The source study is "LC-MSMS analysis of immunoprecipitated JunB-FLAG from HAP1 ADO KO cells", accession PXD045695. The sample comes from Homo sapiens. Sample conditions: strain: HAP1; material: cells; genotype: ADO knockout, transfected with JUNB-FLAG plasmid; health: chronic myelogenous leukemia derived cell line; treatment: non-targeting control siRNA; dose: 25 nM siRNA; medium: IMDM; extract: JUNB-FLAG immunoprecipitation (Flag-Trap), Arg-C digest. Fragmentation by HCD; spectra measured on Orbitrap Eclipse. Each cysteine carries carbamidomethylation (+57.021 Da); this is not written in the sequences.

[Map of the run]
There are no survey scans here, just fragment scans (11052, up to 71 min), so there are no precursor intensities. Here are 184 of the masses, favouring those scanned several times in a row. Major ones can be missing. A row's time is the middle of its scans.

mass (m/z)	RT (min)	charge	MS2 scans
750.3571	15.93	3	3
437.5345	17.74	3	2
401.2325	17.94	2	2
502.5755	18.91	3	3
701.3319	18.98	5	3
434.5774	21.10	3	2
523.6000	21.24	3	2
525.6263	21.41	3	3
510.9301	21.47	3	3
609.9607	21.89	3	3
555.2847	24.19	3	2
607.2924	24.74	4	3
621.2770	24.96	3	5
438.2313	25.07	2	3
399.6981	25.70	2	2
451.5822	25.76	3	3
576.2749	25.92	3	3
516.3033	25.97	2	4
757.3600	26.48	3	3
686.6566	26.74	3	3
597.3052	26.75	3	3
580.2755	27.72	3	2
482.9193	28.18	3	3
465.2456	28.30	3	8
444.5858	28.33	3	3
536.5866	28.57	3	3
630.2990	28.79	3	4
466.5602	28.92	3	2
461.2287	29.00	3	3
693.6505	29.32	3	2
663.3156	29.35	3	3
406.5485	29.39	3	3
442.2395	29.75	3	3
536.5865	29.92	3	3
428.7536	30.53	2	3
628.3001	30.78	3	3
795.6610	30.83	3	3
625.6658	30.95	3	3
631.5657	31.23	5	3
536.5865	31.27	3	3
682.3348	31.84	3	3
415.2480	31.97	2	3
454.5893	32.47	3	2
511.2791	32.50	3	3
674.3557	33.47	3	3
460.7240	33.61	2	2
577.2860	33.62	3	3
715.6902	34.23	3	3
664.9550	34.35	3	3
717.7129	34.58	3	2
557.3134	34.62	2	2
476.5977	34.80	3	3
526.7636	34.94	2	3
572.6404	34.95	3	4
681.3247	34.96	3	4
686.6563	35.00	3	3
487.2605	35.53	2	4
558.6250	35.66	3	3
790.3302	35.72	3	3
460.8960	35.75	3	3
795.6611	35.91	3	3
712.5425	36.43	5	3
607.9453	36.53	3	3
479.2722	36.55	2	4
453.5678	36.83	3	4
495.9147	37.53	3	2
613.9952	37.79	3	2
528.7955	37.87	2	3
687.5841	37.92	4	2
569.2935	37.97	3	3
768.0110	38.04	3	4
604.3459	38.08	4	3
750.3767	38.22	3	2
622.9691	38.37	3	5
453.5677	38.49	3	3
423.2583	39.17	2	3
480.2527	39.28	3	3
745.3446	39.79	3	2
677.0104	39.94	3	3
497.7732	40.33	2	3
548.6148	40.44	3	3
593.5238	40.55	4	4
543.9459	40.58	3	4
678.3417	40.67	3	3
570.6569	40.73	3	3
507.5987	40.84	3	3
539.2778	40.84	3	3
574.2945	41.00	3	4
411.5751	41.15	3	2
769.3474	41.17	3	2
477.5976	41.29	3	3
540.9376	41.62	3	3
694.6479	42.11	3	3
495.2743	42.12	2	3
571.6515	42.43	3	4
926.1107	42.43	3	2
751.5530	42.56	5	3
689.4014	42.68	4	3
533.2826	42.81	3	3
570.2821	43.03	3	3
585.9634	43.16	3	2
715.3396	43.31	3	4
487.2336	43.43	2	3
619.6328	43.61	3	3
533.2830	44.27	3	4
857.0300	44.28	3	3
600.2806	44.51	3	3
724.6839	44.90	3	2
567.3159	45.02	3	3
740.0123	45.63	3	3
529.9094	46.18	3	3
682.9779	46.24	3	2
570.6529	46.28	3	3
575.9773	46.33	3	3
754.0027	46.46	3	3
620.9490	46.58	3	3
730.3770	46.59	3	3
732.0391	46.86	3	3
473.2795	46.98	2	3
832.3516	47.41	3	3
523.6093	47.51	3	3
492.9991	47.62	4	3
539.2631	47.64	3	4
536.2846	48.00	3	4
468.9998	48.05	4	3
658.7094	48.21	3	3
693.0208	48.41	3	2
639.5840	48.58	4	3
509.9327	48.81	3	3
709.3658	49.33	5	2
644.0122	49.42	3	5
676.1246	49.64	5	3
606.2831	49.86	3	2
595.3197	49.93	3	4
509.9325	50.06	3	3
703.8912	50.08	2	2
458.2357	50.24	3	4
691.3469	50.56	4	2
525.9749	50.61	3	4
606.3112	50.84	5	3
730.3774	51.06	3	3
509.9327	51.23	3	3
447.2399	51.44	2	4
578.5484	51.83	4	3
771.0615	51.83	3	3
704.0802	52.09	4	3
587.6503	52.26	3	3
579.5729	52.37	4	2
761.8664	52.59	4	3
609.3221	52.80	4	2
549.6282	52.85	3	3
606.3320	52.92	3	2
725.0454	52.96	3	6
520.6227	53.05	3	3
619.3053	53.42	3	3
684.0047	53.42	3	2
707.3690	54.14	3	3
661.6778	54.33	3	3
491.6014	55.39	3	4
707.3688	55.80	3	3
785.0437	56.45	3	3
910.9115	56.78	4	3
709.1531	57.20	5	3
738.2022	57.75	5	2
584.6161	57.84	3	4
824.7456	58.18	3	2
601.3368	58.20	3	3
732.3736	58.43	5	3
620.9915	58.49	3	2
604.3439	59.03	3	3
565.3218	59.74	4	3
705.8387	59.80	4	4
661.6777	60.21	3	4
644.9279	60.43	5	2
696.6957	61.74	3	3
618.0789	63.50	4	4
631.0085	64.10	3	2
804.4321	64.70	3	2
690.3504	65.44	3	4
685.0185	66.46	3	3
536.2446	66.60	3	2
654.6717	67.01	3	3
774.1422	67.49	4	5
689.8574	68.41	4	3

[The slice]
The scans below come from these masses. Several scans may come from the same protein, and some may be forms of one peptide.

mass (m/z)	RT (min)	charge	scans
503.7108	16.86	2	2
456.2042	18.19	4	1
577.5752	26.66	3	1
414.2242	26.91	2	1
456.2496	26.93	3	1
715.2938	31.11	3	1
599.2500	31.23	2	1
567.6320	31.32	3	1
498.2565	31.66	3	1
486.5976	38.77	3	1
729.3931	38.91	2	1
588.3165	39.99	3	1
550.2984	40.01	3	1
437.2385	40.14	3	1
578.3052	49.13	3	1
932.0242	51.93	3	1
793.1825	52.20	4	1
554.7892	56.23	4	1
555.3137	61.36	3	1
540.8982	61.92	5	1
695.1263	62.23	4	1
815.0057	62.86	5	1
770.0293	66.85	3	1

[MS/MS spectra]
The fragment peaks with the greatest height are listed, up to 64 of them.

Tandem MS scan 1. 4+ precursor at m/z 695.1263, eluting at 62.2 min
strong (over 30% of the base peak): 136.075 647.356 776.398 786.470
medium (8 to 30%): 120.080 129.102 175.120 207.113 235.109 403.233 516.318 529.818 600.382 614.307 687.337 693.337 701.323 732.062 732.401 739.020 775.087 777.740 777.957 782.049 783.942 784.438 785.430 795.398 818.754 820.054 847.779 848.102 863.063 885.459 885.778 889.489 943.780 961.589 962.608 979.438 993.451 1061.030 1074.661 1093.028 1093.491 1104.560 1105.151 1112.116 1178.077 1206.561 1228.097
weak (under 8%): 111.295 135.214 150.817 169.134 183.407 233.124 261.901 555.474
Annotated peaks:
y1 +R 175.120
y5 600.382
y8 +TFL 961.589
y9 +I 1074.661
y14 2+ 786.470
b6 687.337
b8 +YE 979.438
b9 +N 1093.491
b10 +I 1206.561
y14-NH3 2+ 777.957
b2-H2O 2+ 120.080
imm. Y 136.075
Ranked matches: {"KQAEETYENIPGQSKITFLLQAIR": "90%"}
From: Importin-5 (IPO5, O00410)

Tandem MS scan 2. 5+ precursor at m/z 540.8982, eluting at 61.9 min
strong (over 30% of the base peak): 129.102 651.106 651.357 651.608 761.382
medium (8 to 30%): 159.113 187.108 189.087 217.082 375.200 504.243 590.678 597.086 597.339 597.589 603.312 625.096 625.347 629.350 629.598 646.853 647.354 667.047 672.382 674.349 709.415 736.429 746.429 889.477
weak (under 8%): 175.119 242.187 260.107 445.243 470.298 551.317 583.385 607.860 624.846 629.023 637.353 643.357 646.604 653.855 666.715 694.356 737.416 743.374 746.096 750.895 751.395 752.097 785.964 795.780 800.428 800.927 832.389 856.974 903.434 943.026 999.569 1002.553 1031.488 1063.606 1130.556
Annotated peaks:
y1 +R 175.119
y3 +AE 375.200
y4 +E 504.243
y5 +V 603.312
y6 +A 674.349
y7 +S 761.382
y8 +K 889.477
y8 2+ 445.243
y9 +L 1002.553
y10 2+ +V 551.317
y11 2+ +L 607.860
y12 2+ +E 672.382
y13 2+ +K 736.429
y14 2+ +V 785.964
y16 3+ +AQ 590.678
y17 2+ +D 943.026
y17 3+ 629.023
y18 2+ +L 999.569
y18 3+ 666.715
y19 3+ +K 709.415
y20 3+ +Q 752.097
y21 3+ +M 795.780
b2 +VS 187.108
b10 1130.556
b14 2+ 800.428
y7-H2O 743.374
a2 159.113
internal VKEL 470.298
y18 3+ 13C 667.047
b14 2+ 13C 800.927
Ranked matches: {"VSEMQKLDAQVKELVLKSAVEAER": "99%"}
From: Dolichyl-diphosphooligosaccharide--protein glycosyltransferase subunit 1 (RPN1, P04843)

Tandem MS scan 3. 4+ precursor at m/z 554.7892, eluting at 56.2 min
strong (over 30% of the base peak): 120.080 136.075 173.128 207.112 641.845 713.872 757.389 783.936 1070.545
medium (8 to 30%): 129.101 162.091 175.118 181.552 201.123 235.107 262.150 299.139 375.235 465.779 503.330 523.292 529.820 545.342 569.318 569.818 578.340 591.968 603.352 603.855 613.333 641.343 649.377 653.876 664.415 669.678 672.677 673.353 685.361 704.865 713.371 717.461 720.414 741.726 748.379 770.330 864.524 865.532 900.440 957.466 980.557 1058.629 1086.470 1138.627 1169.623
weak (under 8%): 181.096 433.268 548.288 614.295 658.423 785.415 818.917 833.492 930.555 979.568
Annotated peaks:
y1 +R 175.118
y4 +FKQ 578.340
y5 +A 649.377
y6 +A 720.414
y7 +L 833.492
y8 +P 930.555
y8 2+ 465.779
y9 2+ +D 523.292
y14 2+ 818.917
y15 3+ +H 591.968
y17 3+ +LE 672.677
b2 +TV 201.123
a2 173.128
imm. F 120.080
imm. Y 136.075
Ranked matches: {"TVLEHYALEDDPLAAFKQR": "99%"}
From: Mitochondrial import inner membrane translocase subunit TIM50 (TIMM50, Q3ZCQ8)

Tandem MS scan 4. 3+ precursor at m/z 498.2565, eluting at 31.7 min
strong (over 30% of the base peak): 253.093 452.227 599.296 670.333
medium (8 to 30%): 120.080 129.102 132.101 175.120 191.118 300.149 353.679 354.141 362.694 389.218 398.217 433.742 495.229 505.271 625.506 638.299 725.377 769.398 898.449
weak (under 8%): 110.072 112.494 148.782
Annotated peaks:
y1 +R 175.120
y3 +YN 452.227
y4 +F 599.296
y4 2+ 300.149
y5 +A 670.333
y6 +V 769.398
y7 +E 898.449
b2 +DH 253.093
b3 +T 354.141
b6-H2O 2+ 353.679
imm. H 110.072
imm. F 120.080
Ranked matches: {"DHTLKEVAFYNR": "99%"}
From: Cytoplasmic tRNA 2-thiolation protein 2 (CTU2, Q2VPK5)

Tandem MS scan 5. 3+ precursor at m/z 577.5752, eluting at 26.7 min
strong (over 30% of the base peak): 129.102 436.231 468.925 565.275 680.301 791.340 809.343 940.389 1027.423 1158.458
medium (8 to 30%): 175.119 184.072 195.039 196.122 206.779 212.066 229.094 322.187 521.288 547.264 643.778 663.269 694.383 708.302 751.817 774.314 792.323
Annotated peaks:
y1 +R 175.119
y2 +F 322.187
y3 +N 436.231
y4 +E 565.275
y5 +D 680.301
y6 +E 809.343
y7 +M 940.389
y8 +S 1027.423
y9 +M 1158.458
y10 2+ +K 643.778
y11 2+ +E 708.302
y12 2+ +S 751.817
b2 +NN 229.094
b7 791.340
y4-H2O 547.264
y5-NH3 663.269
y6-NH3 792.323
b2-NH3 212.066
b7-NH3 774.314
Ranked matches: {"NNSEKMSMEDENFR": "99%"}
From: Zinc finger CCCH domain-containing protein 14 (ZC3H14, Q6PJT7)

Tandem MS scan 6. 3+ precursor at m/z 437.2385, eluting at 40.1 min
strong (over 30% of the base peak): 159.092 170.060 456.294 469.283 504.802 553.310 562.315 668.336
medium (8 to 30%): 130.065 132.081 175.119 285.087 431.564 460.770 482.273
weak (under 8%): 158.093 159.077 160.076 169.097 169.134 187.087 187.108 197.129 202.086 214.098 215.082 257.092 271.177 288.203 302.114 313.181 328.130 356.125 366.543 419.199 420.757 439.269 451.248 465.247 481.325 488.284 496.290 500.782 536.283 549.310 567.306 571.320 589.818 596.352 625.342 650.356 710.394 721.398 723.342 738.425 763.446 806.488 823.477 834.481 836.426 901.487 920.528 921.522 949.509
Annotated peaks:
y1 +R 175.119
y2 +L 288.203
y4 +PA 456.294
y5 +D 571.320
y7 2+ +LR 420.757
y8 2+ +P 469.283
y9 2+ +A 504.802
y10 2+ +D 562.315
b2 +WD 302.114
y1-NH3 158.093
y2-NH3 271.177
y4-NH3 439.269
y5-H2O 553.310
y6-NH3 710.394
y7-NH3 823.477
y8-NH3 920.528
y8-NH3 2+ 460.770
y9-NH3 2+ 496.290
b7-NH3 2+ 419.199
precursor-NH3 3+ 431.564
internal AP 169.097
internal PLRD 482.273
imm. W 159.092
Ranked matches: {"WDAPLRDPALR": "99%"}
From: Progranulin (GRN, P28799)

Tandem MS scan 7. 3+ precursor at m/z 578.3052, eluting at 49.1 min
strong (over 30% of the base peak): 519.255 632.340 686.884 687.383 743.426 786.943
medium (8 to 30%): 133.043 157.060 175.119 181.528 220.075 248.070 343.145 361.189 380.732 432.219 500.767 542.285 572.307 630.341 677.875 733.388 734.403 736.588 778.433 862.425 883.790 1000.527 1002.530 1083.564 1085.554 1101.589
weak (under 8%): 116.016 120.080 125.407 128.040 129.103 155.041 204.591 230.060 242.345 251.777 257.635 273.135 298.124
Annotated peaks:
y1 +R 175.119
y3 +AD 361.189
y4 +A 432.219
y5 +S 519.255
y6 +L 632.340
y7 +T 733.388
y8 +E 862.425
y12 2+ 686.884
y14 2+ +SL 786.943
b2 +CS 248.070
b5 +LLR 630.341
b6 +L 743.426
b8 +QE 1000.527
b8 2+ 500.767
y10-H2O 1085.554
y12-H2O 2+ 677.875
y14-NH3 2+ 778.433
b2-H2O 230.060
b3-H2O 343.145
b9-H2O 1083.564
b9-H2O 2+ 542.285
a1 133.043
a2 220.075
precursor-H2O 3+ 572.307
y12 2+ 13C 687.383
Ranked matches: {"CSLLRLQETLSAADR": "99%"}
From: DNA-dependent protein kinase catalytic subunit (PRKDC, P78527)

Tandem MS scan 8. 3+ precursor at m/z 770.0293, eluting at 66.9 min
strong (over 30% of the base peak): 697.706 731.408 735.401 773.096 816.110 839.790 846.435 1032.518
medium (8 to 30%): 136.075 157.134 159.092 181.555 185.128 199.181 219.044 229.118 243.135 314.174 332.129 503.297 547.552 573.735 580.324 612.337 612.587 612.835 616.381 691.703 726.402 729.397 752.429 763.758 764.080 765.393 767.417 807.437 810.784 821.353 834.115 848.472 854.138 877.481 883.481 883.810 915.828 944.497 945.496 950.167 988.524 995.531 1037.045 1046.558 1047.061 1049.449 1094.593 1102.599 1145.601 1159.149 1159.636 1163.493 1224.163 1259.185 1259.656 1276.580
Annotated peaks:
y4 503.297
y5 +I 616.381
y6 +D 731.408
y7 +D 846.435
y8 +W 1032.518
y9 +I 1145.601
y10 +N 1259.656
b7 821.353
b9 +PM 1049.449
b10 +N 1163.493
b11 +I 1276.580
b10-NH3 2+ 573.735
imm. Y 136.075
imm. W 159.092
Ranked matches: {"YPDAKMDPMNIWDDIITNR": "90%"}
From: DNA-dependent protein kinase catalytic subunit (PRKDC, P78527)

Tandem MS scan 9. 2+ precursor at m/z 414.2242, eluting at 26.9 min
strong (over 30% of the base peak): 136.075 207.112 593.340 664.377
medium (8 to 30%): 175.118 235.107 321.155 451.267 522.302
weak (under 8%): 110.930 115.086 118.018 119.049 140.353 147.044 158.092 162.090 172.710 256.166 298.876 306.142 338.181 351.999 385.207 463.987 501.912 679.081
Annotated peaks:
y1 +R 175.118
y2 +Y 338.181
y3 +L 451.267
y4 +A 522.302
y5 +A 593.340
y6 +A 664.377
b2 +YA 235.107
b3 +A 306.142
y1-NH3 158.092
y2-NH3 321.155
a2 207.112
internal AAL 256.166
imm. Y 136.075
Ranked matches: {"YAAALYR": "99%"}
From: DNA-directed RNA polymerase III subunit RPC5 (POLR3E, Q9NVU0)

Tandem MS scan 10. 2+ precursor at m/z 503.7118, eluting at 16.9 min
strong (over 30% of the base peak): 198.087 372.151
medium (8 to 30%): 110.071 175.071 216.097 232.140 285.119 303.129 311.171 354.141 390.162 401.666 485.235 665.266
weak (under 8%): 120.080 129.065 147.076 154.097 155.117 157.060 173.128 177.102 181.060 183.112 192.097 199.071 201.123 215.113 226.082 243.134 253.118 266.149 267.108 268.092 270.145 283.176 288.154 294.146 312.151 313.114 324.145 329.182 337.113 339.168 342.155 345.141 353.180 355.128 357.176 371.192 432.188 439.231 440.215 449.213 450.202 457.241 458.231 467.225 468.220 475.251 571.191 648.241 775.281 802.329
Annotated peaks:
y2 +GR 232.140
y5 2+ +SAD 253.118
y6 +C 665.266
y7 +H 802.329
y7 2+ 401.666
b3 +GFH 342.155
b7 775.281
y2-NH3 215.113
y6-NH3 648.241
b3-H2O 324.145
a2 177.102
imm. H 110.071
imm. F 120.080
Ranked matches: {"GFHCSADGR": "99%"}
From: Progranulin (GRN, P28799)

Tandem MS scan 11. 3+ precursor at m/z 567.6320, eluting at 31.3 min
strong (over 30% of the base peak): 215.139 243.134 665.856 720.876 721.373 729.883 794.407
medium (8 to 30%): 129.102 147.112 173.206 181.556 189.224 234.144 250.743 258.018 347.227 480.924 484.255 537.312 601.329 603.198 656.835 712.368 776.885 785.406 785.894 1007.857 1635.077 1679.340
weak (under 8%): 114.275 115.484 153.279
Annotated peaks:
y1 +K 147.112
y2 +S 234.144
y3 +L 347.227
y10 2+ 601.329
y11 2+ +E 665.856
y12 2+ +Q 729.883
y13 2+ +E 794.407
b2 +LE 243.134
y1-H2O 129.102
y11-H2O 2+ 656.835
y12-H2O 2+ 720.876
y12-NH3 2+ 721.373
y13-H2O 2+ 785.406
y13-NH3 2+ 785.894
a2 215.139
Ranked matches: {"LEQEEQQRLAELSK": "99%"}
From: Mitochondrial import inner membrane translocase subunit TIM50 (TIMM50, Q3ZCQ8)

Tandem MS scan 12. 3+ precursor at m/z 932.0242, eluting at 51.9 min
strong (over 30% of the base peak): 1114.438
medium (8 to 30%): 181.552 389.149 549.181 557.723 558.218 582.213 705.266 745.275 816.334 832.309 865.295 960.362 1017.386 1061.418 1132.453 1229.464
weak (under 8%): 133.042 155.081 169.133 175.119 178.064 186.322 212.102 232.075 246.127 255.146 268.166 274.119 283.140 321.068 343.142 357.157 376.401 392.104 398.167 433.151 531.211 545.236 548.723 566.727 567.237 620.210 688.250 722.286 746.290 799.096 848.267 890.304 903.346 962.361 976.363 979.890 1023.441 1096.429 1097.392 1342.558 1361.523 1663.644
Annotated peaks:
y1 +R 175.119
y4 +SCC 582.213
y5 +Y 745.275
y6 +S 832.309
y7 +A 903.346
y8 +G 960.362
y9 +G 1017.386
y10 +P 1114.438
y10 2+ 557.723
y11 +D 1229.464
y12 +L 1342.558
b6 705.266
b7 +C 865.295
b9 +PV 1061.418
b10 +A 1132.453
y10-H2O 1096.429
y10-H2O 2+ 548.723
b7-NH3 848.267
a1 133.042
internal PG 155.081
internal PGG 212.102
internal AC 232.075
internal PVA 268.166
internal PGGA 283.140
internal CC 321.068
internal CPV 357.157
internal CLD 389.149
internal ACC 392.104
internal PDGQ 398.167
internal PDGQF 545.236
internal CCLD 549.181
Ranked matches: {"CPDGQFCPVACCLDPGGASYSCCR": "99%"}
From: Progranulin (GRN, P28799)

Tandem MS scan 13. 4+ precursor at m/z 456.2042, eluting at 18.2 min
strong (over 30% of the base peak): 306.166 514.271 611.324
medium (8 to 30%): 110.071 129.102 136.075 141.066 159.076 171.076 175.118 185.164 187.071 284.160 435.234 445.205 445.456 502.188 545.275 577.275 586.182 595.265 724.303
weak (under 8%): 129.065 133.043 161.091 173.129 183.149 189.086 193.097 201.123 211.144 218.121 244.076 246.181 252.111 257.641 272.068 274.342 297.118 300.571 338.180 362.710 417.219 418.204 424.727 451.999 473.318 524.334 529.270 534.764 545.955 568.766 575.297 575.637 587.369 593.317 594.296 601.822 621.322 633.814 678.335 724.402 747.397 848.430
Annotated peaks:
y1 +R 175.118
y4 +VKA 473.318
y5 +N 587.369
y6 +C 747.397
y7 +T 848.430
y7 2+ 424.727
y9 2+ +GY 534.764
b4 586.182
imm. H 110.071
imm. C(cam) 133.043
imm. Y 136.075
Ranked matches: {"QHCCPAGYTCNVKAR": "90%"}
From: Progranulin (GRN, P28799)

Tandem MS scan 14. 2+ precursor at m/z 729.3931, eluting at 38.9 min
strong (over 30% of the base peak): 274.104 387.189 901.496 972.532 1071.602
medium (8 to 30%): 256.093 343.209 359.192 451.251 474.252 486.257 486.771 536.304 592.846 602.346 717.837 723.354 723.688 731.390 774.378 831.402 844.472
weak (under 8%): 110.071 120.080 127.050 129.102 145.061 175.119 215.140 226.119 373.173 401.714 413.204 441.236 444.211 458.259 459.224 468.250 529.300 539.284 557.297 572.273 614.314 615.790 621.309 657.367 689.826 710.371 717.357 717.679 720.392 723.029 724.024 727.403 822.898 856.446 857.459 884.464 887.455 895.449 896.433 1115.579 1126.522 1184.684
Annotated peaks:
y1 +R 175.119
y3 +PA 343.209
y4 +M 474.252
y5 +K 602.346
y6 +E 731.390
y7 +L 844.472
y8 +G 901.496
y8 2+ 451.251
y9 +A 972.532
y9 2+ 486.771
y10 +V 1071.602
y10 2+ 536.304
y11 +I 1184.684
y11 2+ 592.846
y12 2+ +E 657.367
b2 +GS 145.061
b3 +E 274.104
b4 +I 387.189
b5 +V 486.257
b6 +A 557.297
b7 +G 614.314
b8 +L 727.403
b9 +E 856.446
b11 +KM 1115.579
y8-NH3 884.464
b2-H2O 127.050
b3-H2O 256.093
b5-H2O 468.250
b6-H2O 539.284
a4 359.192
a5 458.259
a6 529.300
precursor-H2O 2+ 720.392
Ranked matches: {"GSEIVAGLEKMPAR": "99%"}
From: Progranulin (GRN, P28799)

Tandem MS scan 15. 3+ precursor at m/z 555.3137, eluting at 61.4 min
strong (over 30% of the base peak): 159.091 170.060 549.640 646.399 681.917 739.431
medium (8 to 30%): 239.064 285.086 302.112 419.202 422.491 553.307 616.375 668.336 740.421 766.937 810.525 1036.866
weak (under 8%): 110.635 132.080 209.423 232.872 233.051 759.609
Compared with scan 6, the neutral mass is about 354.23 Da heavier. Recurring here: that scan's b2. Shifted by that mass, divided by the ion's charge: that scan's y4 to 810.525 (y7 here), y8 2+ to 646.399 (y11 2+ here), y9 2+ to 681.917 (y12 2+ here), y10 2+ to 739.431 (y13 2+ here).
Annotated peaks:
y7 810.525
y11 2+ 646.399
y12 2+ +A 681.917
y13 2+ +D 739.431
b2 +WD 302.112
b7-NH3 2+ 419.202
precursor-NH3 3+ 549.640
imm. W 159.091
Ranked matches: {"WDAPLRDPALRQLL": "90%"}
From: Progranulin (GRN, P28799)

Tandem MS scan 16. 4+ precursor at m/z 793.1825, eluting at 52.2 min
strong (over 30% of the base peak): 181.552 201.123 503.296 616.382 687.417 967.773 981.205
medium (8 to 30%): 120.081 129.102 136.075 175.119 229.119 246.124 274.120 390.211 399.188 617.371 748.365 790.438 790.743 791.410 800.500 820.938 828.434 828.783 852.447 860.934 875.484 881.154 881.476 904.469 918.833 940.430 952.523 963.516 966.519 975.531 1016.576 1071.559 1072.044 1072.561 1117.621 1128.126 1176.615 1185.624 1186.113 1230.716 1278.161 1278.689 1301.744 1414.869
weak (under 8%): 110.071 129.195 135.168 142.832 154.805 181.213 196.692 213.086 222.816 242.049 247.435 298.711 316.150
Annotated peaks:
y1 +R 175.119
y3 +QS 390.211
y4 +L 503.296
y5 +L 616.382
y6 +A 687.417
y7 +I 800.500
y9 +SE 1016.576
y10 +T 1117.621
y11 +L 1230.716
y12 +A 1301.744
y17 2+ 963.516
y27 3+ 981.205
b2 +DI 229.119
b3 +S 316.150
b22 2+ 1185.624
b22 3+ 790.743
b23 3+ +I 828.434
b4-H2O 399.188
b22-H2O 2+ 1176.615
a2 201.123
imm. H 110.071
Ranked matches: {"DISTLNSGKKSLETEHKALTSEIALLQSR": "90%"}
From: Dolichyl-diphosphooligosaccharide--protein glycosyltransferase subunit 1 (RPN1, P04843)

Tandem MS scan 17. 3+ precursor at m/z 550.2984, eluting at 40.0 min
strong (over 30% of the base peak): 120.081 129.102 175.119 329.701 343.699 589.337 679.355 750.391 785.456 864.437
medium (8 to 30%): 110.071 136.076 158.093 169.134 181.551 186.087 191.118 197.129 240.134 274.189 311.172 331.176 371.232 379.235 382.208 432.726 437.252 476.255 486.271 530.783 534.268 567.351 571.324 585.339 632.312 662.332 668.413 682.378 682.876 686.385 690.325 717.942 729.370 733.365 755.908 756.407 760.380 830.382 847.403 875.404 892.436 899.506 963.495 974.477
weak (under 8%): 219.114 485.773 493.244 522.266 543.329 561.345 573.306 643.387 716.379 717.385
Annotated peaks:
y1 +R 175.119
y2 +V 274.189
y3 +Y 437.252
y5 +QN 679.355
y6 +A 750.391
y7 +N 864.437
y7 2+ 432.726
y9 2+ +PV 530.783
b2 +AF 219.114
b4 +KE 476.255
b5 +L 589.337
b6 +P 686.385
b6 2+ 343.699
b7 +V 785.456
b8 +N 899.506
b9 2+ +A 485.773
y1-NH3 158.093
y4-NH3 534.268
y5-NH3 662.332
y6-NH3 733.365
y7-NH3 847.403
y9-NH3 2+ 522.266
b5-H2O 571.324
a2 191.118
a5 561.345
internal PV-CO 169.134
internal NA 186.087
internal PV 197.129
internal PVN 311.172
internal KEL 371.232
internal PVNA 382.208
imm. F 120.081
imm. Y 136.076
Ranked matches: {"AFKELPVNAQNYVR": "99%"}
From: Adenylosuccinate synthetase isozyme 2 (ADSS2, P30520)

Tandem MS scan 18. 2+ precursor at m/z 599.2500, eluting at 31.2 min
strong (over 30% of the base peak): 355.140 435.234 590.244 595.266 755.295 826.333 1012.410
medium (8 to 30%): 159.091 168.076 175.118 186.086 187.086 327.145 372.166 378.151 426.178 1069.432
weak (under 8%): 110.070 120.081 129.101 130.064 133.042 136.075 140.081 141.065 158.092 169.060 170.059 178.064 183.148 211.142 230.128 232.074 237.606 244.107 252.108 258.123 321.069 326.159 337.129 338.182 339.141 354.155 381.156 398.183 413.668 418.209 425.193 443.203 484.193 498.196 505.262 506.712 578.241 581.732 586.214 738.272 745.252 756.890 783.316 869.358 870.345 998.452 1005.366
Annotated peaks:
y1 +R 175.118
y2 +Y 338.182
y3 +P 435.234
y4 +C 595.266
y5 +C 755.295
y5 2+ 378.151
y6 +A 826.333
y6 2+ 413.668
y7 +W 1012.410
y7 2+ 506.712
y8 +G 1069.432
b2 +QG 186.086
b3 +W 372.166
b4 +A 443.203
y3-NH3 418.209
y4-NH3 578.241
y5-NH3 738.272
y7-NH3 2+ 498.196
b2-H2O 168.076
b2-NH3 169.060
b3-H2O 354.155
b3-NH3 355.140
b4-H2O 425.193
b4-NH3 426.178
b6-H2O 745.252
b8-H2O 1005.366
a2 158.092
precursor-H2O 2+ 590.244
internal WA-CO 230.128
internal AC 232.074
internal GW 244.107
internal WA 258.123
internal CC 321.069
imm. C(cam) 133.042
imm. Y 136.075
imm. W 159.091
Ranked matches: {"QGWACCPYR": "99%"}
From: Progranulin (GRN, P28799)

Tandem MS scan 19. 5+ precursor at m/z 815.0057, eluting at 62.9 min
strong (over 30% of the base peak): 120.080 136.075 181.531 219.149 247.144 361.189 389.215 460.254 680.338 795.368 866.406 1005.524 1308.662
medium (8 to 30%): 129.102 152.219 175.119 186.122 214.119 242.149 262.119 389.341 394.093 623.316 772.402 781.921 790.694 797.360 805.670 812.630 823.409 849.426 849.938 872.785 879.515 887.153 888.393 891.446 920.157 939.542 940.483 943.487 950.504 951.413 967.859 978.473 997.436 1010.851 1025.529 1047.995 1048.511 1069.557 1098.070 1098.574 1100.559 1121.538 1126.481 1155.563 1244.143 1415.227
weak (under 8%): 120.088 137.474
Annotated peaks:
y1 +R 175.119
y3 +VD 389.215
y5 +YA 623.316
y6 +G 680.338
y7 +D 795.368
y8 +A 866.406
y9 +M 997.436
y10 +E 1126.481
y31 3+ 1155.563
b2 +VF 247.144
b3 +N 361.189
b4 +V 460.254
b27 3+ 1025.529
b25-NH3 2+ 1415.227
a2 219.149
internal NV-CO 186.122
internal NV 214.119
internal FN 262.119
imm. F 120.080
imm. Y 136.075
Ranked matches: {"VFNVFCLYGNVEKVKFMKSKPGAAMVEMADGYAVDR": "90%"}
From: Heterogeneous nuclear ribonucleoprotein L (HNRNPL, P14866)

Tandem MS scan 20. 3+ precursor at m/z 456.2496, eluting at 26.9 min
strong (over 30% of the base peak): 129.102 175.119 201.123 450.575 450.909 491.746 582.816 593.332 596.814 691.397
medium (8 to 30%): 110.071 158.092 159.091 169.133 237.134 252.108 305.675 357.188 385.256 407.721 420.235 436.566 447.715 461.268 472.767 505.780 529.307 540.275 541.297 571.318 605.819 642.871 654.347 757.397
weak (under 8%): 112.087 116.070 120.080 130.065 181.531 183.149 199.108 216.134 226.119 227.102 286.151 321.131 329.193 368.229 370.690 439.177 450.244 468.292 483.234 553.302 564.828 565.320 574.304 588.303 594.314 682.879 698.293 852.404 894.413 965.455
Annotated peaks:
y1 +R 175.119
y3 +PL 385.256
y5 +DA 571.318
y6 +W 757.397
y8 2+ +PR 505.780
y9 2+ +A 541.297
y10 2+ +E 605.819
b2 +RE 286.151
b3 +A 357.188
b5 2+ +PR 305.675
b8 2+ +WDA 491.746
b9 2+ +P 540.275
b10 2+ +L 596.814
y1-NH3 158.092
y3-NH3 368.229
y6-NH3 2+ 370.690
b7-NH3 894.413
b7-NH3 2+ 447.715
b8-NH3 965.455
b8-NH3 2+ 483.234
b10-NH3 2+ 588.303
a3 329.193
precursor-H2O 3+ 450.244
precursor-NH3 3+ 450.575
imm. R-NH3 112.087
imm. W 159.091
precursor-NH3 3+ 13C 450.909
Ranked matches: {"REAPRWDAPLR": "99%"}
From: Progranulin (GRN, P28799)

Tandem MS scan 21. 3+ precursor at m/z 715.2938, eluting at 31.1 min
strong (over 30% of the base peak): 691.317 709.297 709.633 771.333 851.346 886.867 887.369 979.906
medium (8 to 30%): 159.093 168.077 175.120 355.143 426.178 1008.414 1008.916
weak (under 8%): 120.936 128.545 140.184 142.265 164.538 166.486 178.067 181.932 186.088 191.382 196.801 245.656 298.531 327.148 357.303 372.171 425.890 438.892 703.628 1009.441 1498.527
Relative to scan 18, the neutral mass is about 946.37 Da heavier. Shared peaks include that scan's b2, b3 and y1. Shifted by that mass, divided by the ion's charge: that scan's y5 2+ to 851.346 (y13 2+ here), y6 2+ to 886.867 (y14 2+ here), y7 2+ to 979.906 (y15 2+ here).
Annotated peaks:
y1 +R 175.120
y11 2+ 691.317
y12 2+ +C 771.333
y13 2+ +C 851.346
y14 2+ +A 886.867
y15 2+ +W 979.906
y16 2+ +G 1008.414
b2 +QG 186.088
b3 +W 372.171
b2-H2O 168.077
b3-NH3 355.143
b4-NH3 426.178
precursor-H2O 3+ 709.297
precursor-NH3 3+ 709.633
imm. W 159.093
y14 2+ 13C 887.369
y16 2+ 13C 1008.916
Ranked matches: {"QGWACCPYRQGVCCADR": "90%"}
From: Progranulin (GRN, P28799)

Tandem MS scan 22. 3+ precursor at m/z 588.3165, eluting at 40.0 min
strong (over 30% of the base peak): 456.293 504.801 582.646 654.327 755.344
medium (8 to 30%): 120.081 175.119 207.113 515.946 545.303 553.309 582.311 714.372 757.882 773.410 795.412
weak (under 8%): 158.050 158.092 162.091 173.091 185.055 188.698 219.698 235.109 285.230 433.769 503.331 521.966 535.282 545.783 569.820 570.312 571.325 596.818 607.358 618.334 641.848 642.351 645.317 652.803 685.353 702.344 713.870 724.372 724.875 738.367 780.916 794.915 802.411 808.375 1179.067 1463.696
Relative to scan 6, this peptide measures about 453.23 Da heavier. Recurring here: scan 6's y1, y4, y5 and y9 2+. Shifted by that mass: that scan's b2 to 755.344 (b6 here).
Annotated peaks:
y1 +R 175.119
y4 +PAL 456.293
y5 +D 571.325
y9 2+ 504.801
y14 3+ 545.303
b6 755.344
b10 2+ 596.818
b11 2+ +D 654.327
b13 2+ +PA 738.367
b14 2+ +L 794.915
y1-NH3 158.092
y5-H2O 553.309
b7-H2O 808.375
b11-H2O 2+ 645.317
a2 173.091
precursor-H2O 3+ 582.311
precursor-NH3 3+ 582.646
b14 2+ 13C 795.412
Ranked matches: {"EAPRWDAPLRDPALR": "90%"}
From: Progranulin (GRN, P28799)

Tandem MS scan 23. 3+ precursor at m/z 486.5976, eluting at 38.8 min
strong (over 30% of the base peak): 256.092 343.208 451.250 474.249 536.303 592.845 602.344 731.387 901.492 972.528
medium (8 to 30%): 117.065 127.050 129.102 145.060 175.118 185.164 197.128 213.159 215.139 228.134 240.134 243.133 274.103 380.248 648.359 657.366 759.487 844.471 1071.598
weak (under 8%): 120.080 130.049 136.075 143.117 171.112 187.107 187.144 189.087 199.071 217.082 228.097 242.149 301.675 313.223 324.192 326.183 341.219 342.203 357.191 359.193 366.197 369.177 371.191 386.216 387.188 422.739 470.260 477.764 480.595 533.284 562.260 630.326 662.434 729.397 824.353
Same neutral mass as scan 14, in a different charge state and at about the same time. Shared peaks include that scan's y7, y8, y8 2+, y9, y10, y10 2+, y11 2+ and y12 2+.
Annotated peaks:
y1 +R 175.118
y3 +PA 343.208
y4 +M 474.249
y5 +K 602.344
y5 2+ 301.675
y6 +E 731.387
y6 2+ 366.197
y7 +L 844.471
y7 2+ 422.739
y8 +G 901.492
y8 2+ 451.250
y9 +A 972.528
y10 +V 1071.598
y10 2+ 536.303
y11 2+ +I 592.845
y12 2+ +E 657.366
b2 +GS 145.060
b3 +E 274.103
b4 +I 387.188
y3-NH3 326.183
y6-H2O 2+ 357.191
y9-H2O 2+ 477.764
y12-H2O 2+ 648.359
b2-H2O 127.050
b3-H2O 256.092
b4-H2O 369.177
a2 117.065
a4 359.193
precursor-H2O 3+ 480.595
precursor 2+ 729.397
internal VA-CO 143.117
internal VA 171.112
internal IV-CO 185.164
internal SE-CO 189.087
internal SE-H2O 199.071
internal IV 213.159
internal EI-CO 215.139
internal SE 217.082
internal VAG 228.134
internal AGL 242.149
internal EI 243.133
internal EIV-H2O 324.192
internal IVAG 341.219
internal EIV 342.203
internal AGLE 371.191
Ranked matches: {"GSEIVAGLEKMPAR": "99%"}
From: Progranulin (GRN, P28799)

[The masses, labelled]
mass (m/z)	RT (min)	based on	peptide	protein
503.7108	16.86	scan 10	GFHCSADGR	GRN
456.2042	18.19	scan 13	QHCCPAGYTCNVKAR	GRN
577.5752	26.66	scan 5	NNSEKMSMEDENFR	ZC3H14
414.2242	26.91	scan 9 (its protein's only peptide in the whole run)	YAAALYR	POLR3E (rests on one peptide)
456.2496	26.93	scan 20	REAPRWDAPLR	GRN
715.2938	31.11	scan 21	QGWACCPYRQGVCCADR	GRN
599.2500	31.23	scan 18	QGWACCPYR	GRN
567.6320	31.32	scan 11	LEQEEQQRLAELSK	TIMM50
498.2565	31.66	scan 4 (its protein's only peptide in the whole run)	DHTLKEVAFYNR	CTU2 (rests on one peptide)
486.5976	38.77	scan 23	GSEIVAGLEKMPAR	GRN
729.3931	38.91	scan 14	GSEIVAGLEKMPAR	GRN
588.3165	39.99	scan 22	EAPRWDAPLRDPALR	GRN
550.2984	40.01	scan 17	AFKELPVNAQNYVR	ADSS2
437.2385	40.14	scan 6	WDAPLRDPALR	GRN
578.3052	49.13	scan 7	CSLLRLQETLSAADR	PRKDC
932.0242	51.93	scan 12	CPDGQFCPVACCLDPGGASYSCCR	GRN
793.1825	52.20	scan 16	DISTLNSGKKSLETEHKALTSEIALLQSR	RPN1
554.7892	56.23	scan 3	TVLEHYALEDDPLAAFKQR	TIMM50
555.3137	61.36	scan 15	WDAPLRDPALRQLL	GRN
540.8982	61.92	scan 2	VSEMQKLDAQVKELVLKSAVEAER	RPN1
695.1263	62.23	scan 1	KQAEETYENIPGQSKITFLLQAIR	IPO5
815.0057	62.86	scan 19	VFNVFCLYGNVEKVKFMKSKPGAAMVEMADGYAVDR	HNRNPL
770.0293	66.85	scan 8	YPDAKMDPMNIWDDIITNR	PRKDC

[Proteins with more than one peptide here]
- Scans 2 and 16: 2 peptides of Dolichyl-diphosphooligosaccharide--protein glycosyltransferase subunit 1 (RPN1, P04843). These scans cover residues 508-536 and 548-571 of its 607 residues.
- Scans 3 and 11: 2 peptides of Mitochondrial import inner membrane translocase subunit TIM50 (TIMM50, Q3ZCQ8). These scans cover residues 296-314 and 318-331 of its 353 residues.
- Scans 6, 10, 12, 13, 14, 15, 18, 20, 21, 22 and 23: 10 peptides of Progranulin (GRN, P28799). These scans cover residues 20-43, 102-110, 419-432, 479-493, 539-555 and 575-593 of its 593 residues.
- Scans 7 and 8: 2 peptides of DNA-dependent protein kinase catalytic subunit (PRKDC, P78527). These scans cover residues 10-24 and 3168-3186 of its 4128 residues.